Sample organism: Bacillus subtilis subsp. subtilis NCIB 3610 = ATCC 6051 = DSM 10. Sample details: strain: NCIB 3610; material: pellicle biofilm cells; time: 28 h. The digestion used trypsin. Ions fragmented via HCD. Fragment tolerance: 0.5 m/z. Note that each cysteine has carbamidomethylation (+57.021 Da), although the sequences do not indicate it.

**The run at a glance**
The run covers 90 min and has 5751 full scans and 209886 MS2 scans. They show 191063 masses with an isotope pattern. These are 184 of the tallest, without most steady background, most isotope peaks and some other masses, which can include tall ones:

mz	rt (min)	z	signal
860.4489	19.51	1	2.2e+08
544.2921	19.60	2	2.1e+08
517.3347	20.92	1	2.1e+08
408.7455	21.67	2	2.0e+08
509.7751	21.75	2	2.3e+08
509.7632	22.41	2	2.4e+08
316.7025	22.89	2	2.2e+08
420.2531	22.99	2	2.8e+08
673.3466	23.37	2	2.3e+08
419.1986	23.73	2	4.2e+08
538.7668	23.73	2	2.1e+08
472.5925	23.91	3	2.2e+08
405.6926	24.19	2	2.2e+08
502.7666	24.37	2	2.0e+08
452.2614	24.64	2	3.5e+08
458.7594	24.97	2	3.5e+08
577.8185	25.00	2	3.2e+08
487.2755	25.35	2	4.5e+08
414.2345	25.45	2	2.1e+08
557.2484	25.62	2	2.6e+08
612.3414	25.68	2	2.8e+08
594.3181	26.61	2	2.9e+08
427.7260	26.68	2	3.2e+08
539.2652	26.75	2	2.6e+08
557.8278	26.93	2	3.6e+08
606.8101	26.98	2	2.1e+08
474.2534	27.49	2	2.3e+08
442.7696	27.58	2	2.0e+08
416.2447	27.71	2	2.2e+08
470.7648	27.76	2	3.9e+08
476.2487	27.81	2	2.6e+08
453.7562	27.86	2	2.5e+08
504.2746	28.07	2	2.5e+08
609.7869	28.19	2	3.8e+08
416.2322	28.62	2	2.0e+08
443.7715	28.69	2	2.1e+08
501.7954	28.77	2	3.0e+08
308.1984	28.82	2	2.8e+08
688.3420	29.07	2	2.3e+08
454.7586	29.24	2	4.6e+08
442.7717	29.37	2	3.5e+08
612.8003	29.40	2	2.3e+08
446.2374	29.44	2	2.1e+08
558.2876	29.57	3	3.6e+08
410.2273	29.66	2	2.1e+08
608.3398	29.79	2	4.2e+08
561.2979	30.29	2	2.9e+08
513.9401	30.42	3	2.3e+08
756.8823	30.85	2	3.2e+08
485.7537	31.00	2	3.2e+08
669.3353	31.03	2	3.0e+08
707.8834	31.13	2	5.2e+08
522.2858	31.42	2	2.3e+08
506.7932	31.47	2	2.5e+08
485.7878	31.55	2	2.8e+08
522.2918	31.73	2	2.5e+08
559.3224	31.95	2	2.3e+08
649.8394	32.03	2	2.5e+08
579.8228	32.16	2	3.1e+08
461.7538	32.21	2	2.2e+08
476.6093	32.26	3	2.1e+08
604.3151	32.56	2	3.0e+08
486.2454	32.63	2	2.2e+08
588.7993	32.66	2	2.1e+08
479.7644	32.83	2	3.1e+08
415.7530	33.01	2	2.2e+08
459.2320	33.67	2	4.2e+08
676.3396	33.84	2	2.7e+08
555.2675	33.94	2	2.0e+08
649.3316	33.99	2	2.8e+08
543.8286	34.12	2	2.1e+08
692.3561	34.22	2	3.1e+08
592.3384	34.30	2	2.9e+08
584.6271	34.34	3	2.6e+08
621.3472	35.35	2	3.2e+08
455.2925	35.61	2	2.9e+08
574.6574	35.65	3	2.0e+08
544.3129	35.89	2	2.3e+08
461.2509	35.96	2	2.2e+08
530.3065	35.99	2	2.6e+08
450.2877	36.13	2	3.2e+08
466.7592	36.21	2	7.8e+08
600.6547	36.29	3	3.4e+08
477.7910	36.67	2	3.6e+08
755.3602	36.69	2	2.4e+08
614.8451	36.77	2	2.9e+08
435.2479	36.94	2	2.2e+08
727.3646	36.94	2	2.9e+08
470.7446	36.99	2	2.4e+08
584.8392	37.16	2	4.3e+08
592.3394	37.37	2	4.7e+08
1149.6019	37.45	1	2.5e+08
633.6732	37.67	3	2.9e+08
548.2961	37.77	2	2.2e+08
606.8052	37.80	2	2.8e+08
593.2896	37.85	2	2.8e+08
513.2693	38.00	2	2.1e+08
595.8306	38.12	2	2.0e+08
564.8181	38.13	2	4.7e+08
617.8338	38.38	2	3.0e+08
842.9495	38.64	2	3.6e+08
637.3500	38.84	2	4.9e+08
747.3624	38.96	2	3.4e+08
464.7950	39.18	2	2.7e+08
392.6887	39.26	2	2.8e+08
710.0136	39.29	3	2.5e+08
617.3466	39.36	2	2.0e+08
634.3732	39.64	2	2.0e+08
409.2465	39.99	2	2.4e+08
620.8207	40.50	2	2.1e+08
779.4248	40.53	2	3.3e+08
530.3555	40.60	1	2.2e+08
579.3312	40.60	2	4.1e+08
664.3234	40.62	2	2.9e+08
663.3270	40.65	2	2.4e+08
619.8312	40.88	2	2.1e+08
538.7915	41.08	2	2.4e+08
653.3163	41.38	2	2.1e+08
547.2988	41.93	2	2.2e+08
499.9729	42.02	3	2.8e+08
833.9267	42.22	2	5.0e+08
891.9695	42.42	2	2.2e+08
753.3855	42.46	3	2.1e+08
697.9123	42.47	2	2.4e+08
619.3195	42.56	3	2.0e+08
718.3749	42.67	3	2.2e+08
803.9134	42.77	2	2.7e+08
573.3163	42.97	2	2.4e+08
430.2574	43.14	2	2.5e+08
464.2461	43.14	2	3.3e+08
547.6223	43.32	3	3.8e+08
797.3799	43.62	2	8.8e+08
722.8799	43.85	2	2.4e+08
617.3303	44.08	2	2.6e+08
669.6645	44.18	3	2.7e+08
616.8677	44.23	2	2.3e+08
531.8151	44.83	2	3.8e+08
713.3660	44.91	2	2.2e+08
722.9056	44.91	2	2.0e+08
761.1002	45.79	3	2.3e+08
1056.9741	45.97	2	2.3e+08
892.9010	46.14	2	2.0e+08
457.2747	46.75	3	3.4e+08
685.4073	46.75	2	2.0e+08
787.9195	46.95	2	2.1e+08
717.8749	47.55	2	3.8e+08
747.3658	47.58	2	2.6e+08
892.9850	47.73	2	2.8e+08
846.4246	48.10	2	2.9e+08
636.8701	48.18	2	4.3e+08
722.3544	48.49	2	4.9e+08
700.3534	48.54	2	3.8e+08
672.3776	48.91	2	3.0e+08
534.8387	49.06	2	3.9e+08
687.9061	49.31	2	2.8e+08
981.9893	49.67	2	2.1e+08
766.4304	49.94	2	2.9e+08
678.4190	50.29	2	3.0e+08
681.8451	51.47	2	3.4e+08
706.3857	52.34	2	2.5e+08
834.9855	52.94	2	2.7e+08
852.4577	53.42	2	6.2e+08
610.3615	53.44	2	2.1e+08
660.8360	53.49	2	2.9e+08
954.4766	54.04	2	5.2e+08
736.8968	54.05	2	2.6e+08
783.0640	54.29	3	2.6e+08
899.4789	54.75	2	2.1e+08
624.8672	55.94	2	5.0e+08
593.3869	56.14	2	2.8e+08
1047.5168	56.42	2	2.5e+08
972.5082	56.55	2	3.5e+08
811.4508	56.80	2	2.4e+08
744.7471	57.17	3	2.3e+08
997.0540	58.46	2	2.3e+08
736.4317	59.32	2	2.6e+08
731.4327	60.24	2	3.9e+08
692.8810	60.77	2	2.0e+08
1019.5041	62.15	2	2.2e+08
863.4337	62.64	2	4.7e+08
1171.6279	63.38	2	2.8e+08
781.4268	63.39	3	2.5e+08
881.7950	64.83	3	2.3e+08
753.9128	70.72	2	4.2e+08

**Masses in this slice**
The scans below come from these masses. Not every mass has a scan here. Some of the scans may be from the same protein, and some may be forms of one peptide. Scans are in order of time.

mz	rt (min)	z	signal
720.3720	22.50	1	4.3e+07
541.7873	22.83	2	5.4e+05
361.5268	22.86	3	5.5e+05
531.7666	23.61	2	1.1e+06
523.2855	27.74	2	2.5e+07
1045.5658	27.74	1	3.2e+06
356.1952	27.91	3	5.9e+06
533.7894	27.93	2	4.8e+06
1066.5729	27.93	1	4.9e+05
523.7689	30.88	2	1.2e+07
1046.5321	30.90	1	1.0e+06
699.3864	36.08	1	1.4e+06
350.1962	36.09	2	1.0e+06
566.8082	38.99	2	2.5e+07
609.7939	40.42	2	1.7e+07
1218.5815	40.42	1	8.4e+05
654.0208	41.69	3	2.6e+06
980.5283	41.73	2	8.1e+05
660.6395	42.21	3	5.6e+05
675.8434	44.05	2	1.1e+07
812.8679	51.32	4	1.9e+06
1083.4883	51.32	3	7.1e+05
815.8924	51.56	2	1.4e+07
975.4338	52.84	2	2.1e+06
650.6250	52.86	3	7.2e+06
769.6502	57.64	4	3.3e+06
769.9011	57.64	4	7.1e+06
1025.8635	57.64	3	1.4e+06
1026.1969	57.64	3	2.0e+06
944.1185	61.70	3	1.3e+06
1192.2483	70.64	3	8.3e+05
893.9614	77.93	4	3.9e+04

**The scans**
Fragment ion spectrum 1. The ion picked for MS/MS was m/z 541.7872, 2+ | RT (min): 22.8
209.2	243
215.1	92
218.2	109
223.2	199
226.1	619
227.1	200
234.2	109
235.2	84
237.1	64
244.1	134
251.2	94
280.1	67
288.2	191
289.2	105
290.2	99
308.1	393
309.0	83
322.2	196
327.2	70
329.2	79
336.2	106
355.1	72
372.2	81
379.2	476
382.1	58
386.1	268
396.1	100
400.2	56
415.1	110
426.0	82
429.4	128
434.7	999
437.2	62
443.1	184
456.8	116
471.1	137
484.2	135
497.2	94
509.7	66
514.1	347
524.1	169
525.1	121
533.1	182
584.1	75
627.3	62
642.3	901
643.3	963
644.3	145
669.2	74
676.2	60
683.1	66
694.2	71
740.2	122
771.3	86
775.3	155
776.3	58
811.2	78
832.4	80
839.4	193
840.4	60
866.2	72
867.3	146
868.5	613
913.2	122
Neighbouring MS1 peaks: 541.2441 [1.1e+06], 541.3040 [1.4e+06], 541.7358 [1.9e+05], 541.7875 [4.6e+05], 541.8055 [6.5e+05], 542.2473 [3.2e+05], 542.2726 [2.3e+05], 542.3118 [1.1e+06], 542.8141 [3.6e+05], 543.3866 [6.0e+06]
Proposed peptides:
* GLHEM(+15.99)VGVKP - 99%
Matched peaks: y2 +KP = 244.1; y4 +GV = 400.2; y7 +EM(+15.99)V = 775.3; y8++ +H = 456.8; b3 +GLH = 308.1; b4 +E = 437.2; b5 +M(+15.99) = 584.1; b6 +V = 683.1; b7 +G = 740.2; b8 +V = 839.4; y2-H2O = 226.1; y4-H2O = 382.1; a3 = 280.1; precursor-H2O++ = 533.1; y7 13C = 776.3; b8 13C = 840.4

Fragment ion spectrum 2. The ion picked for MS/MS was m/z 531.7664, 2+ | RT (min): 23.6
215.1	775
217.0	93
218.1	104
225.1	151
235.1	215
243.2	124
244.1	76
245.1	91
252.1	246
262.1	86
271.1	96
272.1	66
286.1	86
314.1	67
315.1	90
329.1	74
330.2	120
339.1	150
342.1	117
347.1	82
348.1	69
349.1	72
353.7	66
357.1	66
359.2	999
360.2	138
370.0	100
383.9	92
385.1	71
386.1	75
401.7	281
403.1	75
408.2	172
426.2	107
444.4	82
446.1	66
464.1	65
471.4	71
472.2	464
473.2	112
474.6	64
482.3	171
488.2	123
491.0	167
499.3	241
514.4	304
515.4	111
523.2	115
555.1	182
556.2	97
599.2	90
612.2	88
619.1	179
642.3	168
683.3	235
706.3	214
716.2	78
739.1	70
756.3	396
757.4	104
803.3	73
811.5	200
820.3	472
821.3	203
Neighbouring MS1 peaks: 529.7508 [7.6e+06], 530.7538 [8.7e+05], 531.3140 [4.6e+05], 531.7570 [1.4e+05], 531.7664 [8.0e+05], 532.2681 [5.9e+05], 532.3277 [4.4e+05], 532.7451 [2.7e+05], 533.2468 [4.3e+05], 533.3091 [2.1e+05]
Proposed peptides:
* EINSM(+15.99)LPSR - 99%
Matched peaks: y2 +SR = 262.1; y3 +P = 359.2; y4 +L = 472.2; y6 +SM(+15.99) = 706.3; y6++ = 353.7; y7 +N = 820.3; b2 +EI = 243.2; b3 +N = 357.1; y2-NH3 = 245.1; y3-NH3 = 342.1; y7-NH3 = 803.3; b2-H2O = 225.1; b3-H2O = 339.1; b4-H2O = 426.2; a2 = 215.1; a3 = 329.1; y3 13C = 360.2; y4 13C = 473.2; y7 13C = 821.3

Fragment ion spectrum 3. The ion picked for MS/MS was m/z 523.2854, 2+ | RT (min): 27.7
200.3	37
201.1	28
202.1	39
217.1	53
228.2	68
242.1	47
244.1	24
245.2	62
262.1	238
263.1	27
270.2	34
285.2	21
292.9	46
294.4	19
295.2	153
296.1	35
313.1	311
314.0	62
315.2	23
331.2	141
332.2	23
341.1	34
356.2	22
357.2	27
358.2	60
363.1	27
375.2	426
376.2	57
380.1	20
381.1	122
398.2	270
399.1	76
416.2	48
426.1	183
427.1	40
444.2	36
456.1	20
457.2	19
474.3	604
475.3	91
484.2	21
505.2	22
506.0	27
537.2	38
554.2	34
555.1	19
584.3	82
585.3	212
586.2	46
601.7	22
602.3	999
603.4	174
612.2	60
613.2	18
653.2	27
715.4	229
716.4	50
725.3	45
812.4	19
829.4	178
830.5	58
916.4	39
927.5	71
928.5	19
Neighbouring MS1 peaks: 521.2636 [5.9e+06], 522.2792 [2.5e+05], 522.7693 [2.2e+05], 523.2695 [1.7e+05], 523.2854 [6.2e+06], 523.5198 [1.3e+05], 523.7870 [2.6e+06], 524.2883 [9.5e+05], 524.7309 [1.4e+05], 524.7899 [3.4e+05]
Proposed peptides:
* ESNIQVLSR - 99%
Matched peaks: y2 +SR = 262.1; y3 +L = 375.2; y4 +V = 474.3; y5 +Q = 602.3; y6 +I = 715.4; y7 +N = 829.4; b2 +ES = 217.1; b3 +N = 331.2; b4 +I = 444.2; y2-H2O = 244.1; y2-NH3 = 245.2; y3-H2O = 357.2; y5-H2O = 584.3; y5-NH3 = 585.3; b3-H2O = 313.1; b4-H2O = 426.1; b5-H2O = 554.2; a4 = 416.2; y3 13C = 376.2; y4 13C = 475.3; y5-NH3 13C = 586.2; y5 13C = 603.4; y6 13C = 716.4; y7 13C = 830.5

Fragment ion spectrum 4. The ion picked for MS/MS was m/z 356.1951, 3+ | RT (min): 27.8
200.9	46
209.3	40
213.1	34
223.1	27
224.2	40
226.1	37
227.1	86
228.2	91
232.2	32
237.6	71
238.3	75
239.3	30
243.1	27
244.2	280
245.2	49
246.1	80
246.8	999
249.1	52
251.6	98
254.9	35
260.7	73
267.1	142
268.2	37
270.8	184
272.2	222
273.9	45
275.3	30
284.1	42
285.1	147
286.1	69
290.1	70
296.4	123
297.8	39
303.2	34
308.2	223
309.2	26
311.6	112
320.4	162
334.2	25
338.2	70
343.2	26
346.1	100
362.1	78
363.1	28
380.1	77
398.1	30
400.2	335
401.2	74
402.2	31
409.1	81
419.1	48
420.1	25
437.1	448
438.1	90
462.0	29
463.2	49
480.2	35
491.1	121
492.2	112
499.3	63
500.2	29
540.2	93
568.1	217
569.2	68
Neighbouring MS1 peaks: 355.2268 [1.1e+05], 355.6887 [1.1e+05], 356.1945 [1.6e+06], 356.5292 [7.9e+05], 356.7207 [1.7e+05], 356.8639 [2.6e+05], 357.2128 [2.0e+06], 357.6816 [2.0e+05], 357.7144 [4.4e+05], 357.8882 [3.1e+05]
Compared with scan 1, the neutral mass is about 16.00 Da lighter. The peaks in common include that scan's b3, b4, y2 and y4. Moved by the same mass: that scan's b5 to 568.1.
Proposed peptides:
* GLHEMVGVKP - 99%
Matched peaks: y2 +KP = 244.2; y3 +V = 343.2; y4 +G = 400.2; y5 +V = 499.3; b3 +GLH = 308.2; b4 +E = 437.1; b5 +M = 568.1; b5++ = 285.1; y2-NH3 = 227.1; y4 13C = 401.2; b4 13C = 438.1; b5 13C = 569.2

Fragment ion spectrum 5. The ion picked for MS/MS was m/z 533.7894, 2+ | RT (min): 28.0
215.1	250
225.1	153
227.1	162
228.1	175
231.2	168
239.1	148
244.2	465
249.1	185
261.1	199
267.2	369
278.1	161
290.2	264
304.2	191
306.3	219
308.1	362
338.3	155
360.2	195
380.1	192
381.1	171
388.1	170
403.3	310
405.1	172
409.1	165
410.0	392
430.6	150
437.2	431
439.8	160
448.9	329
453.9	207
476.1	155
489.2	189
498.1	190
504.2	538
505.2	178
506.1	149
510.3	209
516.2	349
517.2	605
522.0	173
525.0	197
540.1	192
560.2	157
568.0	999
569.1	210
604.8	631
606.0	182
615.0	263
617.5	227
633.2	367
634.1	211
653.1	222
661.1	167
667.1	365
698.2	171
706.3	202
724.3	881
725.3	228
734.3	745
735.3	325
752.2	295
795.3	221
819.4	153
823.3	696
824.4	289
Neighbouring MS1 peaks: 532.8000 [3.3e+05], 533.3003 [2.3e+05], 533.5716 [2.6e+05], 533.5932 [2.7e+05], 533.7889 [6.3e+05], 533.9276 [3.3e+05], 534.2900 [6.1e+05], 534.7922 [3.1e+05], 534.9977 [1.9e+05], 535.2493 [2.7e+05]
Same neutral mass as scan 4, at another charge and at about the same time. Shared peaks include scan 4's b3, b4 and y2.
Proposed peptides:
* GLHEMVGVKP - 99%
Matched peaks: y2 +KP = 244.2; y8++ = 448.9; b3 +GLH = 308.1; b4 +E = 437.2; b6 +MV = 667.1; b7 +G = 724.3; b8 +V = 823.3; b3-H2O = 290.2; b7-H2O = 706.3; a4 = 409.1; b7 13C = 725.3; b8 13C = 824.4

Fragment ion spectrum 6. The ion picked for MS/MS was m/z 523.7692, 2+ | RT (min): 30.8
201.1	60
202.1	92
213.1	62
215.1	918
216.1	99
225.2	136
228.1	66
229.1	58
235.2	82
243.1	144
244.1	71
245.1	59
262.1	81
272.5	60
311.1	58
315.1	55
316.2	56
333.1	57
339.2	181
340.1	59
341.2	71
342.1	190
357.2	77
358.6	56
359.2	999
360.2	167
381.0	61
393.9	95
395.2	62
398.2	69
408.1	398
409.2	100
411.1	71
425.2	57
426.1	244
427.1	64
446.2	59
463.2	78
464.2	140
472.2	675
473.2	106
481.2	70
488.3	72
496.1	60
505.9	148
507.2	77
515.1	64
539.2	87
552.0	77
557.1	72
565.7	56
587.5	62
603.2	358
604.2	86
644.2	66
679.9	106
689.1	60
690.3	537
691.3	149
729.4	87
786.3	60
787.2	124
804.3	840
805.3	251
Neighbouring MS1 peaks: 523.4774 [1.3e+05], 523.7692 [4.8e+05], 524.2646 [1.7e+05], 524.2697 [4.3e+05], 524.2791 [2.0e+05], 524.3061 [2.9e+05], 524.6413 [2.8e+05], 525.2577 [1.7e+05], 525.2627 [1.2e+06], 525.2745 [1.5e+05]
Against scan 2, this peptide measures about 15.99 Da lighter. The peaks in common include that scan's b2, b3, y2, y3 and y4. Shifted by that mass: that scan's y6 to 690.3, y7 to 804.3.
Proposed peptides:
* EINSMLPSR - 99%
Matched peaks: y2 +SR = 262.1; y3 +P = 359.2; y4 +L = 472.2; y5 +M = 603.2; y6 +S = 690.3; y7 +N = 804.3; b2 +EI = 243.1; b3 +N = 357.2; y3-H2O = 341.2; y3-NH3 = 342.1; y7-H2O = 786.3; b3-H2O = 339.2; b4-H2O = 426.1; a2 = 215.1; y3 13C = 360.2; y4 13C = 473.2; y5 13C = 604.2; y6 13C = 691.3; y7 13C = 805.3

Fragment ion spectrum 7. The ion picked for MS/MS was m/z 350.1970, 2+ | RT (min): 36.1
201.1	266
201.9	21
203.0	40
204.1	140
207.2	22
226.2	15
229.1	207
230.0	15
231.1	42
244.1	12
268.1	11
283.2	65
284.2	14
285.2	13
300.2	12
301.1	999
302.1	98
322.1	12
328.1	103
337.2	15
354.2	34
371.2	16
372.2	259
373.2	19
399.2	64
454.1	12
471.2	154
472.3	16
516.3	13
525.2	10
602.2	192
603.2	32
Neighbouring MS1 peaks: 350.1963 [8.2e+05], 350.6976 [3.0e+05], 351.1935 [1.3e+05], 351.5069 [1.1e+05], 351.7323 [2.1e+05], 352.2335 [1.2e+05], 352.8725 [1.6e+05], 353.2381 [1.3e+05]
Proposed peptides:
* PMVAPGK - 99%
Matched peaks: y2 +GK = 204.1; y3 +P = 301.1; y4 +A = 372.2; y5 +V = 471.2; y6 +M = 602.2; b2 +PM = 229.1; b3 +V = 328.1; b4 +A = 399.2; y3-H2O = 283.2; y4-H2O = 354.2; a2 = 201.1; y4 13C = 373.2; y5 13C = 472.3; y6 13C = 603.2

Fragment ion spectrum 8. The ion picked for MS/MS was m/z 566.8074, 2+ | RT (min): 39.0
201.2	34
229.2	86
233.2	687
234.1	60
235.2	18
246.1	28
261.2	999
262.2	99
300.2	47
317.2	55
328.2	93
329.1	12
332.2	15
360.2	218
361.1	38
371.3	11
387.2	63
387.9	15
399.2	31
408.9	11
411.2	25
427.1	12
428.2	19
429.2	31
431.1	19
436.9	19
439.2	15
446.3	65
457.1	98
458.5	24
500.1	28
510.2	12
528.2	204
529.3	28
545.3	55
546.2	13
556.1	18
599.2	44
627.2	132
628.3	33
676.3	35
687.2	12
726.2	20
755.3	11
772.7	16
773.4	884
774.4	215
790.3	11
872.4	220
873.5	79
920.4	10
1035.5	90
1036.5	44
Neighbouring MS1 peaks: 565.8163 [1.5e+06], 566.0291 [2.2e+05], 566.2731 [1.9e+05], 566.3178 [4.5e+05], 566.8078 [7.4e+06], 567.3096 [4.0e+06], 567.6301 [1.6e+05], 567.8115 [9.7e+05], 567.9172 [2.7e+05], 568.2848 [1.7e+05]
Proposed peptides:
* PYVPMVEAVK - 99%
Matched peaks: y2 +VK = 246.1; y3 +A = 317.2; y4 +E = 446.3; y5 +V = 545.3; y6 +M = 676.3; y7 +P = 773.4; y7++ = 387.2; y8 +V = 872.4; y9 +Y = 1035.5; b2 +PY = 261.2; b3 +V = 360.2; b4 +P = 457.1; y2-NH3 = 229.2; y3-NH3 = 300.2; y5-NH3 = 528.2; a2 = 233.2; b3 13C = 361.1; y5-NH3 13C = 529.3; y5 13C = 546.2; y7 13C = 774.4; y8 13C = 873.5; y9 13C = 1036.5

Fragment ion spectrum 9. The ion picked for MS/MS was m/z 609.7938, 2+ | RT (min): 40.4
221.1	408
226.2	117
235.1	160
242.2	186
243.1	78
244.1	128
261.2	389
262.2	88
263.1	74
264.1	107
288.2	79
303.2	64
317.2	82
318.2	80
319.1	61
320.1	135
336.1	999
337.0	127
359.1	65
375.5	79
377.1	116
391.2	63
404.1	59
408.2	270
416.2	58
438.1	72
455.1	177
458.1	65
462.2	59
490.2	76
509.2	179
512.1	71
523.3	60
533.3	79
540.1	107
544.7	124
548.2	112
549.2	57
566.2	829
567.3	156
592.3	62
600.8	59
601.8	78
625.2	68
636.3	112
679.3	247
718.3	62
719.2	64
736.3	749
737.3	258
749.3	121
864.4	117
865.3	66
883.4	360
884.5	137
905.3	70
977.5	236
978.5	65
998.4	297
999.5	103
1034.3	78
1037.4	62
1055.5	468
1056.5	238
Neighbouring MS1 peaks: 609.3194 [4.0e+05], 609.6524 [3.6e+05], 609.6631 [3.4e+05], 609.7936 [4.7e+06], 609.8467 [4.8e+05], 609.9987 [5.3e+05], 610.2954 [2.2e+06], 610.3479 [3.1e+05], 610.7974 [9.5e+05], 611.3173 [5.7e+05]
Proposed peptides:
* YGDFGIGTFNK - 99%
Matched peaks: y2 +NK = 261.2; y3 +F = 408.2; y4 +T = 509.2; y5 +G = 566.2; y6 +I = 679.3; y7 +G = 736.3; y8 +F = 883.4; y9 +D = 998.4; y10 +G = 1055.5; b2 +YG = 221.1; b3 +D = 336.1; b5 +FG = 540.1; y2-NH3 = 244.1; y3-NH3 = 391.2; y5-H2O = 548.2; y7-H2O = 718.3; y7-NH3 = 719.2; y10-H2O = 1037.4; a4 = 455.1; a5 = 512.1; precursor-H2O++ = 600.8; y5 13C = 567.3; y7 13C = 737.3; y8 13C = 884.5; y9 13C = 999.5; y10 13C = 1056.5

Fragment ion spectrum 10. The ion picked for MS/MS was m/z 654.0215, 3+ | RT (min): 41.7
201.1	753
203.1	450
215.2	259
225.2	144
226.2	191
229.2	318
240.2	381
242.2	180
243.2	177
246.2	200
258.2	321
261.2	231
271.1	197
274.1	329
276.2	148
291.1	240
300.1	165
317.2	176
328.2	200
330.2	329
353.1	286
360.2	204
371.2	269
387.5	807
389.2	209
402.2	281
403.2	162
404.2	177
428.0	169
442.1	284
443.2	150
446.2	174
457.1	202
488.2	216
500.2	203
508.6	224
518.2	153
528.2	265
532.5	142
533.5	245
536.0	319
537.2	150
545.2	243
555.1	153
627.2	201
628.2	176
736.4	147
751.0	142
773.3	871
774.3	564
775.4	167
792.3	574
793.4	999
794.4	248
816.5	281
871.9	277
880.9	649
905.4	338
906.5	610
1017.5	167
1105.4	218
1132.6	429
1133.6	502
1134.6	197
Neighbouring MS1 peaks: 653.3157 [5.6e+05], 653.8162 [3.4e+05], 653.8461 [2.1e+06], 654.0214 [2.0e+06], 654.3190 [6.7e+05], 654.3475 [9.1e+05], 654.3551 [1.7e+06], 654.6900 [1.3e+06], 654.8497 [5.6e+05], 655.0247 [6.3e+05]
Compared with scan 8, the neutral mass is about 827.44 Da heavier. Recurring here: that scan's y2, y3, y4, y5, y7 and y7++.
Proposed peptides:
* TVELQEKPYVPMVEAVK - 99%
Matched peaks: y2 +VK = 246.2; y3 +A = 317.2; y4 +E = 446.2; y5 +V = 545.2; y7 +PM = 773.3; y7++ = 387.5; y9++ +YV = 518.2; y10 +P = 1132.6; y15++ = 880.9; b2 +TV = 201.1; b3 +E = 330.2; y3-NH3 = 300.1; y5-NH3 = 528.2; y7 13C = 774.3

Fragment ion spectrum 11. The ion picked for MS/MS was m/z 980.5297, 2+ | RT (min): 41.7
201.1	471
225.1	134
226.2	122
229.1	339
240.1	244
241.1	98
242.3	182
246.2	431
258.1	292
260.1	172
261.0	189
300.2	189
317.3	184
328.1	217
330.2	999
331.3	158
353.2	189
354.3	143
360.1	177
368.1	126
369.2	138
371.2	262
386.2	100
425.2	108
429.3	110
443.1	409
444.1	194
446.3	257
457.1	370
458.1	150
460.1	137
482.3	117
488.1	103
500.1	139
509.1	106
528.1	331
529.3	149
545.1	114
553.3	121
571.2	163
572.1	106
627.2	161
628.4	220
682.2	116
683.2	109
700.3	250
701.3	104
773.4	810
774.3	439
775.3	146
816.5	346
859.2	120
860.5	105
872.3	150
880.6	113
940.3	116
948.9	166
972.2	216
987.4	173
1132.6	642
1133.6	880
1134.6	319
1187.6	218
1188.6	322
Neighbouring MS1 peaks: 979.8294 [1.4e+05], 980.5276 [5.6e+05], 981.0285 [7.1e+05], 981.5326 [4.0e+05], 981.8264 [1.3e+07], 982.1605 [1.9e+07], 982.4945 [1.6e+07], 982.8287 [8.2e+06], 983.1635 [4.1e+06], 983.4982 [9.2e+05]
The same neutral mass as scan 10, at another charge and at about the same time. The peaks in common include scan 10's b2, b3, y2, y3, y4, y7, y10 and y15++.
Proposed peptides:
* TVELQEKPYVPMVEAVK - 99%
Matched peaks: y2 +VK = 246.2; y3 +A = 317.3; y4 +E = 446.3; y7 +PMV = 773.4; y8 +V = 872.3; y10 +PY = 1132.6; y15++ = 880.6; b2 +TV = 201.1; b3 +E = 330.2; b4 +L = 443.1; b5 +Q = 571.2; b6 +E = 700.3; b10 = 1187.6; y2-NH3 = 229.1; y3-NH3 = 300.2; y4-NH3 = 429.3; b4-H2O = 425.2; b5-H2O = 553.3; b6 13C = 701.3; y7 13C = 774.3

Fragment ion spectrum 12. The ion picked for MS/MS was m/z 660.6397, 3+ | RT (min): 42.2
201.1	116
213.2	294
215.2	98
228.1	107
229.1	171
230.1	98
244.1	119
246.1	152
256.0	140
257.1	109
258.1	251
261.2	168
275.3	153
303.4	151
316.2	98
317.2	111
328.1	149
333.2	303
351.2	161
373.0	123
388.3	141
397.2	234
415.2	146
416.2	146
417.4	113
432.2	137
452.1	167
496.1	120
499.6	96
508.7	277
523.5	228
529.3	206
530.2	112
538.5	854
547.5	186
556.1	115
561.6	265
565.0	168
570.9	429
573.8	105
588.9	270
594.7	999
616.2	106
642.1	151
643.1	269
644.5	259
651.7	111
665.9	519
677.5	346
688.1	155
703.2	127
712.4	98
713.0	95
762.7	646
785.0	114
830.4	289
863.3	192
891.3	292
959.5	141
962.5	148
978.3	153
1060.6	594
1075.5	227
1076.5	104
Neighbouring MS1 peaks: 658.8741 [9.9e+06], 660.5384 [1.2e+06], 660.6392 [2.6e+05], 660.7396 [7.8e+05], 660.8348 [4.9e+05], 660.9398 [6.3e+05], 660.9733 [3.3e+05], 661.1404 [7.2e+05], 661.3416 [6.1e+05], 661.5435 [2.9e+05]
Proposed peptides: no reliable match

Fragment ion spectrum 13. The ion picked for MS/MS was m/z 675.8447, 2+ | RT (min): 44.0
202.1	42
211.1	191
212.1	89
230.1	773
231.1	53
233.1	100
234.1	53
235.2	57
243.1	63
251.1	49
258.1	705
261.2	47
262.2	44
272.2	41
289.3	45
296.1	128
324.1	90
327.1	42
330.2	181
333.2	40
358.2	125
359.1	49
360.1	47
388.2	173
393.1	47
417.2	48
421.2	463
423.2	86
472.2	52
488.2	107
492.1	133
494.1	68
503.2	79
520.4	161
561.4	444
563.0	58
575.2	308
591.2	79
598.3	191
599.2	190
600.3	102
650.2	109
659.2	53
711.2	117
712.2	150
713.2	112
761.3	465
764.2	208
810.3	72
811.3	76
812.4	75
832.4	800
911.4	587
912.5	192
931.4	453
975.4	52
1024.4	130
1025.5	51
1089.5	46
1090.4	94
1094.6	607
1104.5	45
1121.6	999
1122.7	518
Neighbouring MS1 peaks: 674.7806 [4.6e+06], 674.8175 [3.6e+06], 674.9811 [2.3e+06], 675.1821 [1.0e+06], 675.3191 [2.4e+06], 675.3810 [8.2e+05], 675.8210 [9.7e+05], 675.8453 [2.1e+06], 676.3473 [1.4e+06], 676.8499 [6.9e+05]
Proposed peptides:
* TQPIFNFDNVR - 99%
Matched peaks: y3 +NVR = 388.2; y4 +D = 503.2; y5 +F = 650.2; y6 +N = 764.2; y7 +F = 911.4; y8 +I = 1024.4; y9 +P = 1121.6; y9++ = 561.4; b2 +TQ = 230.1; b3 +P = 327.1; y9-NH3 = 1104.5; b4-NH3 = 423.2; a2 = 202.1; y7 13C = 912.5; y8 13C = 1025.5; y9 13C = 1122.7

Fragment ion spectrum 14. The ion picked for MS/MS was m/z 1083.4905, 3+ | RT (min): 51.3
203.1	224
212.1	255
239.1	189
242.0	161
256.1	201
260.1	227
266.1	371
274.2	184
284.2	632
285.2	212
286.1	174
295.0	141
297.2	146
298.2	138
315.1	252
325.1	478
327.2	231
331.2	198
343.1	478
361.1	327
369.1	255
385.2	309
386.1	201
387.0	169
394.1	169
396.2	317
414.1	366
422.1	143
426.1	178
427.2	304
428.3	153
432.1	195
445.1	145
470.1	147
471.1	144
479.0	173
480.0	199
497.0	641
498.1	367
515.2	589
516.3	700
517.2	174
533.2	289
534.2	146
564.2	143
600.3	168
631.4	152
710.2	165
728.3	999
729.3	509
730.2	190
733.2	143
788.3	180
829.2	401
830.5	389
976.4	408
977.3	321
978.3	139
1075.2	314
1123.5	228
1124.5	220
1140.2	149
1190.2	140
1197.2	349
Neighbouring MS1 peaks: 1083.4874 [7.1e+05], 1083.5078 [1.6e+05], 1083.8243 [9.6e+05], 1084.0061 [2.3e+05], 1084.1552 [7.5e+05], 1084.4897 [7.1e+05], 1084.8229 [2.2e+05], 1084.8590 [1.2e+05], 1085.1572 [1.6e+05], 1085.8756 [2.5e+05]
Proposed peptides:
* SDGTATPVQNGDRSPFCSFTFFTPDMTHK - 99%
Matched peaks: y2 +HK = 284.2; y3 +T = 385.2; y4 +M = 516.3; y6 +PD = 728.3; y7 +T = 829.2; y8 +F = 976.4; y9 +F = 1123.5; b2 +SD = 203.1; b3 +G = 260.1; b4 +T = 361.1; b5 +A = 432.1; b6 +T = 533.2; y2-H2O = 266.1; b3-H2O = 242.0; b4-H2O = 343.1; b5-H2O = 414.1; y4 13C = 517.2; y8 13C = 977.3

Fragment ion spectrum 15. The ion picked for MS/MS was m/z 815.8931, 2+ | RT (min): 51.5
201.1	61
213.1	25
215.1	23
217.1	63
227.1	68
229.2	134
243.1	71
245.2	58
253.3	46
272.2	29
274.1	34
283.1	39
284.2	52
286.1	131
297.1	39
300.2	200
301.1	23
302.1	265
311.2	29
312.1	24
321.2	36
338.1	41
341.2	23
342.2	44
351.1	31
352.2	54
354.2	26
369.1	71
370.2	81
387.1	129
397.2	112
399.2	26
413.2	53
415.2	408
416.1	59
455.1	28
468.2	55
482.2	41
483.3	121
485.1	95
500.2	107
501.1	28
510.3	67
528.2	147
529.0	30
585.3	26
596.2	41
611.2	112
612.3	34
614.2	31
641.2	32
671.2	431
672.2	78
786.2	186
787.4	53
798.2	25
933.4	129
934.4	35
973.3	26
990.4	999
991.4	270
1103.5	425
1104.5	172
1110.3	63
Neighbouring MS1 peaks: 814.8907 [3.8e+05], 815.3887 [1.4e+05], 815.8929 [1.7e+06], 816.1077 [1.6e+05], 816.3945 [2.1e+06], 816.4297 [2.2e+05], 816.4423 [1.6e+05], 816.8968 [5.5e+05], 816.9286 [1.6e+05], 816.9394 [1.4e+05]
Proposed peptides:
* LDGELIGFDGEFYR - 99%
Matched peaks: y2 +YR = 338.1; y3 +F = 485.1; y4 +E = 614.2; y5 +G = 671.2; y6 +D = 786.2; y7 +F = 933.4; y8 +G = 990.4; y9 +I = 1103.5; b2 +LD = 229.2; b3 +G = 286.1; b4 +E = 415.2; b5 +L = 528.2; b6 +I = 641.2; y2-NH3 = 321.2; y3-NH3 = 468.2; y4-H2O = 596.2; y8-NH3 = 973.3; b4-H2O = 397.2; b5-H2O = 510.3; a2 = 201.1; a4 = 387.1; a5 = 500.2; b4 13C = 416.1; b5 13C = 529.0; y5 13C = 672.2; y6 13C = 787.4; y7 13C = 934.4; y8 13C = 991.4; y9 13C = 1104.5

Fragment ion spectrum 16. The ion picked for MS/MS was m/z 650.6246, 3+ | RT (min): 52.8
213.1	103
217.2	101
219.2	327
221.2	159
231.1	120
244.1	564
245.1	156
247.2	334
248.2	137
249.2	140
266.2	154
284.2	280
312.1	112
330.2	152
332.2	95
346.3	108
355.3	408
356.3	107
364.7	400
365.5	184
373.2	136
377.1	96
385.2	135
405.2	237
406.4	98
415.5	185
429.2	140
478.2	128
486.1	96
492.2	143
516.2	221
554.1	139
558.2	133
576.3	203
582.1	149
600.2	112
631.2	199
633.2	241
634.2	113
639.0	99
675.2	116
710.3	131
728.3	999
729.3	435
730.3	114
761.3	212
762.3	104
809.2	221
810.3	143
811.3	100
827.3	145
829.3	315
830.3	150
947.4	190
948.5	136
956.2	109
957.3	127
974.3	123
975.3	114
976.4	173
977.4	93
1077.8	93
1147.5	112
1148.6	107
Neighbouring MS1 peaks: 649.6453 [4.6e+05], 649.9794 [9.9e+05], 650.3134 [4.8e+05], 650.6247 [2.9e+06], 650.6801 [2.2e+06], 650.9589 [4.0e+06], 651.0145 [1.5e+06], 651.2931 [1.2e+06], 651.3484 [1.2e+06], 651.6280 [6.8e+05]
Compared with scan 14, this peptide measures about 1298.60 Da lighter. The peaks in common include that scan's y2, y3, y4, y6, y7 and y8.
Proposed peptides:
* SPFCSFTFFTPDMTHK - 99%
Matched peaks: y2 +HK = 284.2; y3 +T = 385.2; y4 +M = 516.2; y5 +D = 631.2; y6 +P = 728.3; y6++ = 364.7; y7 +T = 829.3; y8 +F = 976.4; b3 +SPF = 332.2; b4 +C = 492.2; b7 +SFT = 827.3; b8 +F = 974.3; y6-H2O = 710.3; y6 13C = 729.3; y7 13C = 830.3; y8 13C = 977.4

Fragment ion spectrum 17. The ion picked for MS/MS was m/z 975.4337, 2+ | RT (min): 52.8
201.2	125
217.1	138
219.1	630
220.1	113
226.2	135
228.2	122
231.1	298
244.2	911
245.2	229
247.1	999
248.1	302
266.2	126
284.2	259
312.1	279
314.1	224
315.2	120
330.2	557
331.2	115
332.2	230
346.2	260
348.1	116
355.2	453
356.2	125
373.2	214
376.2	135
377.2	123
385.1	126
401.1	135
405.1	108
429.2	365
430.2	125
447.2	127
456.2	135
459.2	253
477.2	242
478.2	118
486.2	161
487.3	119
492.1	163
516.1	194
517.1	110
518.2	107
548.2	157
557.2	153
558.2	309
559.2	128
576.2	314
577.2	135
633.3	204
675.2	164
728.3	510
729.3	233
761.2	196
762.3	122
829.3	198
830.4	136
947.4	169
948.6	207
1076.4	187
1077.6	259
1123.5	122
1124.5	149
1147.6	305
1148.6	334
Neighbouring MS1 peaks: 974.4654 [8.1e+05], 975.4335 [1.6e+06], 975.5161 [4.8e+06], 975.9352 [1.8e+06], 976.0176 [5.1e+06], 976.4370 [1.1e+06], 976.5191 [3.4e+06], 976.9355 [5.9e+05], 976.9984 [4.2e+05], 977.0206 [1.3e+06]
The same neutral mass as scan 16, in a different charge state and at about the same time. Shared peaks include scan 16's b3, b4, y2, y3, y4, y6 and y7.
Proposed peptides:
* SPFCSFTFFTPDMTHK - 90%
Matched peaks: y2 +HK = 284.2; y3 +T = 385.1; y4 +M = 516.1; y6 +PD = 728.3; y7 +T = 829.3; y9 +FF = 1123.5; b3 +SPF = 332.2; b4 +C = 492.1; y2-H2O = 266.2; b3-H2O = 314.1; y6 13C = 729.3; y7 13C = 830.4

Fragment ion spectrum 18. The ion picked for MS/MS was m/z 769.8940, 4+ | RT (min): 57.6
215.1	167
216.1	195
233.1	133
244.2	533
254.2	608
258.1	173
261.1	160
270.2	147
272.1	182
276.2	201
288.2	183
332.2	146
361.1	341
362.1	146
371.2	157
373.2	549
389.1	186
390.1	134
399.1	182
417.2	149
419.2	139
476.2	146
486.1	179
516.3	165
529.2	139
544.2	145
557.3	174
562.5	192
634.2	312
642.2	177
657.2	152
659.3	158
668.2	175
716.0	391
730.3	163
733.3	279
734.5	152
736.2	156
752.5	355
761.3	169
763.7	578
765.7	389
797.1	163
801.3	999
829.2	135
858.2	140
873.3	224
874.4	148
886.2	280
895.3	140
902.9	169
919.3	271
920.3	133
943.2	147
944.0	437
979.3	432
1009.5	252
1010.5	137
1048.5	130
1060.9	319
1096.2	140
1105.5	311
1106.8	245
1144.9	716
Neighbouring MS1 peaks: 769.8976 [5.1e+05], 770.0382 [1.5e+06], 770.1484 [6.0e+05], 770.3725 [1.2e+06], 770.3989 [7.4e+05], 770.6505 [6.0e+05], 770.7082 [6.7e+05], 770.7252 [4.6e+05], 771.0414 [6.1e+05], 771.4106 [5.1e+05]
Proposed peptides:
* GTIVGFLTPAYAN(+0.98)GIAVSGYHLHFIDEGR - 45%
Matched peaks: y3 +EGR = 361.1; y4 +D = 476.2; y6 +FI = 736.2; y7 +H = 873.3; y9++ +HL = 562.5; y12++ +SGY = 716.0; y14++ +AV = 801.3; y18++ = 979.3; y19++ +Y = 1060.9; y20++ +A = 1096.2; y21++ +P = 1144.9; y21+++ = 763.7; y22+++ +T = 797.1; y25+++ +GFL = 902.9; b3 +GTI = 272.1; b4 +V = 371.2; b6-H2O = 557.3; a3 = 244.2; y16++ or b9 = 886.2; y17++ or b27-H2O+++ = 943.2; y7 13C = 874.4

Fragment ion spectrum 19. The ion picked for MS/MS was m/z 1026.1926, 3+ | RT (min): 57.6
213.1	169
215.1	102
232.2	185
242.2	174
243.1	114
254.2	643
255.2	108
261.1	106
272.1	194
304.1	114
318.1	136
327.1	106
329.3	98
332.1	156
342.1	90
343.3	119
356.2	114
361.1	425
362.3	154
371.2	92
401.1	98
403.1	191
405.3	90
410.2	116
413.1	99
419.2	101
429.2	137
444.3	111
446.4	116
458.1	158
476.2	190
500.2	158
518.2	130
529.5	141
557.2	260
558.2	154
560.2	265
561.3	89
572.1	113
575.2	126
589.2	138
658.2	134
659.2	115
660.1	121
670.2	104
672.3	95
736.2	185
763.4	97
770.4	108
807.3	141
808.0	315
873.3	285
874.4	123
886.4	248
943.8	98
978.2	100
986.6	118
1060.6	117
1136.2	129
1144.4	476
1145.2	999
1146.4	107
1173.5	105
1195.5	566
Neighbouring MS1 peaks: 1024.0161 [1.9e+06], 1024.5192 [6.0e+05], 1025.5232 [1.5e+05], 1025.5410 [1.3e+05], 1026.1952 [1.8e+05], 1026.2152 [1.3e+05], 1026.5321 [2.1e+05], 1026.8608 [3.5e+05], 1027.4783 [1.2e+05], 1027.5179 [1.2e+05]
Proposed peptides:
* GTIVGFLTPAYAN(+0.98)GIAVSGYHLHFIDEGR - 75%
Matched peaks: y2 +GR = 232.2; y3 +E = 361.1; y4 +D = 476.2; y5 +I = 589.2; y6 +F = 736.2; y7 +H = 873.3; y8 +L = 986.6; y11++ +GYH = 672.3; y19++ = 1060.6; y21++ +PA = 1144.4; y22++ +T = 1195.5; b3 +GTI = 272.1; b4 +V = 371.2; b6 +GF = 575.2; b9 +LTP = 886.4; y2-NH3 = 215.1; y4-H2O = 458.1; b5-H2O = 410.2; y15+++ or y5-NH3 = 572.1; y7 13C = 874.4

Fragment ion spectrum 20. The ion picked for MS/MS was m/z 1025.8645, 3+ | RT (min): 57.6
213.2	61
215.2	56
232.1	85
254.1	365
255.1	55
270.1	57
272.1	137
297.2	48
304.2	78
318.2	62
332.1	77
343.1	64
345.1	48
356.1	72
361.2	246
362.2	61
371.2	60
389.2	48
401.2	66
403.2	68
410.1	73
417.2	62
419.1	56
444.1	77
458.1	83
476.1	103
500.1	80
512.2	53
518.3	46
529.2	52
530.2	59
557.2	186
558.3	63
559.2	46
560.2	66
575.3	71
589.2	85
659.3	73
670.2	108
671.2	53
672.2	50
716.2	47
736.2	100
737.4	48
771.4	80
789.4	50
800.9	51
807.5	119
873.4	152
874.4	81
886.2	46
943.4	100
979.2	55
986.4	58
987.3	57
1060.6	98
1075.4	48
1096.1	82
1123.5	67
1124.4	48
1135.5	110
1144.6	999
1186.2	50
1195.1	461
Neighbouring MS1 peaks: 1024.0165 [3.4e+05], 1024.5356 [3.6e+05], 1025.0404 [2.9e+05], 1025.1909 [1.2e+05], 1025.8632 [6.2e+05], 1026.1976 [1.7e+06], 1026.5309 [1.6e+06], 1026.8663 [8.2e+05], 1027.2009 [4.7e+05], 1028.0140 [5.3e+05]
Proposed peptides:
* GTIVGFLTPAYANGIAVSGYHLHFIDEGR - 99%
Matched peaks: y2 +GR = 232.1; y3 +E = 361.2; y4 +D = 476.1; y5 +I = 589.2; y6 +F = 736.2; y7 +H = 873.4; y8 +L = 986.4; y9 +H = 1123.5; y14++ = 800.9; b3 +GTI = 272.1; b4 +V = 371.2; b6 +GF = 575.3; b8 +LT = 789.4; y4-H2O = 458.1; b3-H2O = 254.1; b5-H2O = 410.1; b6-H2O = 557.2; b8-H2O = 771.4; y21-NH3++ or y21-H2O++ = 1135.5; y3 13C = 362.2; b6-H2O 13C = 558.3; y6 13C = 737.4; y7 13C = 874.4; y9 13C = 1124.4

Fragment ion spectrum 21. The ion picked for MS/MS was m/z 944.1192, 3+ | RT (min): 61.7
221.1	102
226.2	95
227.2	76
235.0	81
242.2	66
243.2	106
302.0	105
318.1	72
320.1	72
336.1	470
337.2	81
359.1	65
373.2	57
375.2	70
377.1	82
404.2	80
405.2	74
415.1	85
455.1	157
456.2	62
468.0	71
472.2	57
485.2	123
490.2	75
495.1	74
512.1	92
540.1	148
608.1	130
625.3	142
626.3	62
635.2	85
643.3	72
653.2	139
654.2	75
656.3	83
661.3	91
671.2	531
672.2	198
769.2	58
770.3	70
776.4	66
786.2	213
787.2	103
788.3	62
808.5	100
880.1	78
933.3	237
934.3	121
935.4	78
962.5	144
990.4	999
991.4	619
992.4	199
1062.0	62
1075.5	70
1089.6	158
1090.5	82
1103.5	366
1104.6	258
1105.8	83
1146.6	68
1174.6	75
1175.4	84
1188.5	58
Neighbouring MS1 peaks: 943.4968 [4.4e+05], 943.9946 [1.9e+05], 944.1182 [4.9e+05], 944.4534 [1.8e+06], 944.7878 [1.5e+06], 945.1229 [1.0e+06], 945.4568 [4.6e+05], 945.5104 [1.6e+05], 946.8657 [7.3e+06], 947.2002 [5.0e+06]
Compared with scan 15, the neutral mass is about 1199.56 Da heavier. The peaks in common include scan 15's y3, y5, y6, y7, y8 and y9.
Proposed peptides:
* YGDFGIGTFNKLDGELIGFDGEFYR - 99%
Matched peaks: y3 +FYR = 485.2; y3++ = 243.2; y5 +GE = 671.2; y6 +D = 786.2; y7 +F = 933.3; y8 +G = 990.4; y9 +I = 1103.5; y15++ = 880.1; y19++ = 1089.6; y21++ +GI = 1174.6; b2 +YG = 221.1; b3 +D = 336.1; b5 +FG = 540.1; b6 +I = 653.2; y2-H2O = 320.1; y6-NH3 = 769.2; b3-H2O = 318.1; b6-H2O = 635.2; a4 = 455.1; a5 = 512.1; a6 or y16+++ = 625.3; y5 13C = 672.2; y6 13C = 787.2; y7 13C = 934.3; y8 13C = 991.4; y9 13C = 1104.6

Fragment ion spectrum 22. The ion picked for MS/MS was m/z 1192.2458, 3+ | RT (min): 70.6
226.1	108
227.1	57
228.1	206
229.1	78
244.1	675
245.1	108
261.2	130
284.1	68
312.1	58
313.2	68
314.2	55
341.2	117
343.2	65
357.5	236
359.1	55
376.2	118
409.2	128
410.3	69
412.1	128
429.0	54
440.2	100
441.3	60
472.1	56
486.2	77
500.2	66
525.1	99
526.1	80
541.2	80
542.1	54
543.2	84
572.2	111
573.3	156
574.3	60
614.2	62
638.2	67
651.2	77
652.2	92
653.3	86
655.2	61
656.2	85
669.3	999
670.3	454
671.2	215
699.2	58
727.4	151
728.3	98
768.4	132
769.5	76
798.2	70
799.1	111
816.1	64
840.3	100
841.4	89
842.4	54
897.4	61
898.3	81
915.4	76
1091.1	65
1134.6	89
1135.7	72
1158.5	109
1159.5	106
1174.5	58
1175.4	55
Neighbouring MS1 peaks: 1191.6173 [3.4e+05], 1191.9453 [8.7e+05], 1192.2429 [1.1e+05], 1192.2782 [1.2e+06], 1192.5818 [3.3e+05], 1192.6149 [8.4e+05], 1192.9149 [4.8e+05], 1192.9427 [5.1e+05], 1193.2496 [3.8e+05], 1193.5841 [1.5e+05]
Proposed peptides:
* DQPVSQIYQVSTMTSLLDGVYDGDFELSEIPK - 90%
Matched peaks: y4 = 486.2; y5 +S = 573.3; y10 = 1134.6; b3 +DQP = 341.2; b4 +V = 440.2; b6 +SQ = 655.2; b7 +I = 768.4; b10 +YQV = 1158.5; b6-NH3 = 638.2; a3 = 313.2; b2-H2O or y2-H2O = 226.1; y2 or b2 = 244.1; y5 13C = 574.3; b7 13C = 769.5; y10 13C = 1135.7

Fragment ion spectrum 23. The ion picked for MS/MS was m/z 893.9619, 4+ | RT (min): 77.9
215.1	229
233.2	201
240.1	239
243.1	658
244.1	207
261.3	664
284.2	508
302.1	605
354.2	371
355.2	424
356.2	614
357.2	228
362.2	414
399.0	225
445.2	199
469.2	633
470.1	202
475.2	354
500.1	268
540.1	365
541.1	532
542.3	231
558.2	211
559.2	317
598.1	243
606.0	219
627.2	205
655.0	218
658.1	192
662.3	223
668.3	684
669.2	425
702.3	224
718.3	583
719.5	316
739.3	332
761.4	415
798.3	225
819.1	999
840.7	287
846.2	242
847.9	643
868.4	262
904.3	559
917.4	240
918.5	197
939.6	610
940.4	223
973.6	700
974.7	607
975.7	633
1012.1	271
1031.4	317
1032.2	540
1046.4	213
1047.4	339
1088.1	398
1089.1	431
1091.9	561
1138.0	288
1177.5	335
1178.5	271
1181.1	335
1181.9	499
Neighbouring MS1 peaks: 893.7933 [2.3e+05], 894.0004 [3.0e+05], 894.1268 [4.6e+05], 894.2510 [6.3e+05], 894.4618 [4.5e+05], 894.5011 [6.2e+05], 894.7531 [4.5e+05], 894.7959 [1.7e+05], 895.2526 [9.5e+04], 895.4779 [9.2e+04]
Proposed peptides:
* SNIGHCESAAGIAGITKVLMQMKHGEIAPSLHSK - 85%
Matched peaks: y6 = 668.3; y7 +A = 739.3; b7 = 798.3; b8-NH3 = 868.4

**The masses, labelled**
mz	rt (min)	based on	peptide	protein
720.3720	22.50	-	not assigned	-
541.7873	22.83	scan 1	GLHEM(+15.99)VGVKP	ilvB
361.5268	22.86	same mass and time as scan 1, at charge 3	GLHEM(+15.99)VGVKP	ilvB
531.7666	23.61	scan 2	EINSM(+15.99)LPSR	alsD
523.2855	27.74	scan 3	ESNIQVLSR	alsD
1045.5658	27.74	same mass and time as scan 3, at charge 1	ESNIQVLSR	alsD
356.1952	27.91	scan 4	GLHEMVGVKP	ilvB
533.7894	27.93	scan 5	GLHEMVGVKP	ilvB
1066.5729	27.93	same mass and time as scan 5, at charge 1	GLHEMVGVKP	ilvB
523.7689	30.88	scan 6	EINSMLPSR	alsD
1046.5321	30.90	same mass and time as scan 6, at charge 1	EINSMLPSR	alsD
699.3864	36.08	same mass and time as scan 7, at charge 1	PMVAPGK	ilvB
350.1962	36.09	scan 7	PMVAPGK	ilvB
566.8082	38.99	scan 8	PYVPMVEAVK	alsD
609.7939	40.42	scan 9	YGDFGIGTFNK	alsD
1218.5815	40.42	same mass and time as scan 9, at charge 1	YGDFGIGTFNK	alsD
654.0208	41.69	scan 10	TVELQEKPYVPMVEAVK	alsD
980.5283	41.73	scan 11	TVELQEKPYVPMVEAVK	alsD
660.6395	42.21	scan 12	not assigned	-
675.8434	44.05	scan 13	TQPIFNFDNVR	alsD
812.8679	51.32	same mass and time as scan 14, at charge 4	SDGTATPVQNGDRSPFCSFTFFTPDMTHK	alsD
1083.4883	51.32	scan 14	SDGTATPVQNGDRSPFCSFTFFTPDMTHK	alsD
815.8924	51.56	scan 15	LDGELIGFDGEFYR	alsD
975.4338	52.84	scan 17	SPFCSFTFFTPDMTHK	alsD
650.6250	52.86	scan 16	SPFCSFTFFTPDMTHK	alsD
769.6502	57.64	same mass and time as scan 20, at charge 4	GTIVGFLTPAYANGIAVSGYHLHFIDEGR	alsD
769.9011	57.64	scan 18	GTIVGFLTPAYAN(+0.98)GIAVSGYHLHFIDEGR (only a guess)	alsD, if the peptide is right
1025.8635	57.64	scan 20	GTIVGFLTPAYANGIAVSGYHLHFIDEGR	alsD
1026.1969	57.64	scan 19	GTIVGFLTPAYAN(+0.98)GIAVSGYHLHFIDEGR (uncertain)	alsD, if the peptide is right
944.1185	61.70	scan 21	YGDFGIGTFNKLDGELIGFDGEFYR	alsD
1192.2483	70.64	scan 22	DQPVSQIYQVSTMTSLLDGVYDGDFELSEIPK	alsD
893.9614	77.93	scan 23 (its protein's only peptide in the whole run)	SNIGHCESAAGIAGITKVLMQMKHGEIAPSLHSK	SDR family NAD(P)-dependent oxidoreductase (A0A8I2BBH5) (rests on one peptide)

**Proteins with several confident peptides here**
- Scans 1, 4, 5 and 7: 2 peptides of Acetolactate synthase large subunit (ilvB, P37251). These scans cover residues 558-574 of its 574 residues.
- Scans 2, 3, 6, 8, 9, 10, 11, 13, 14, 15, 16, 17, 20, 21 and 22: 12 peptides of Alpha-acetolactate decarboxylase (alsD, Q04777). These scans cover residues 4-12, 16-72, 75-103, 116-124 and 143-199 of its 255 residues. Scans 18 and 19 may belong here too.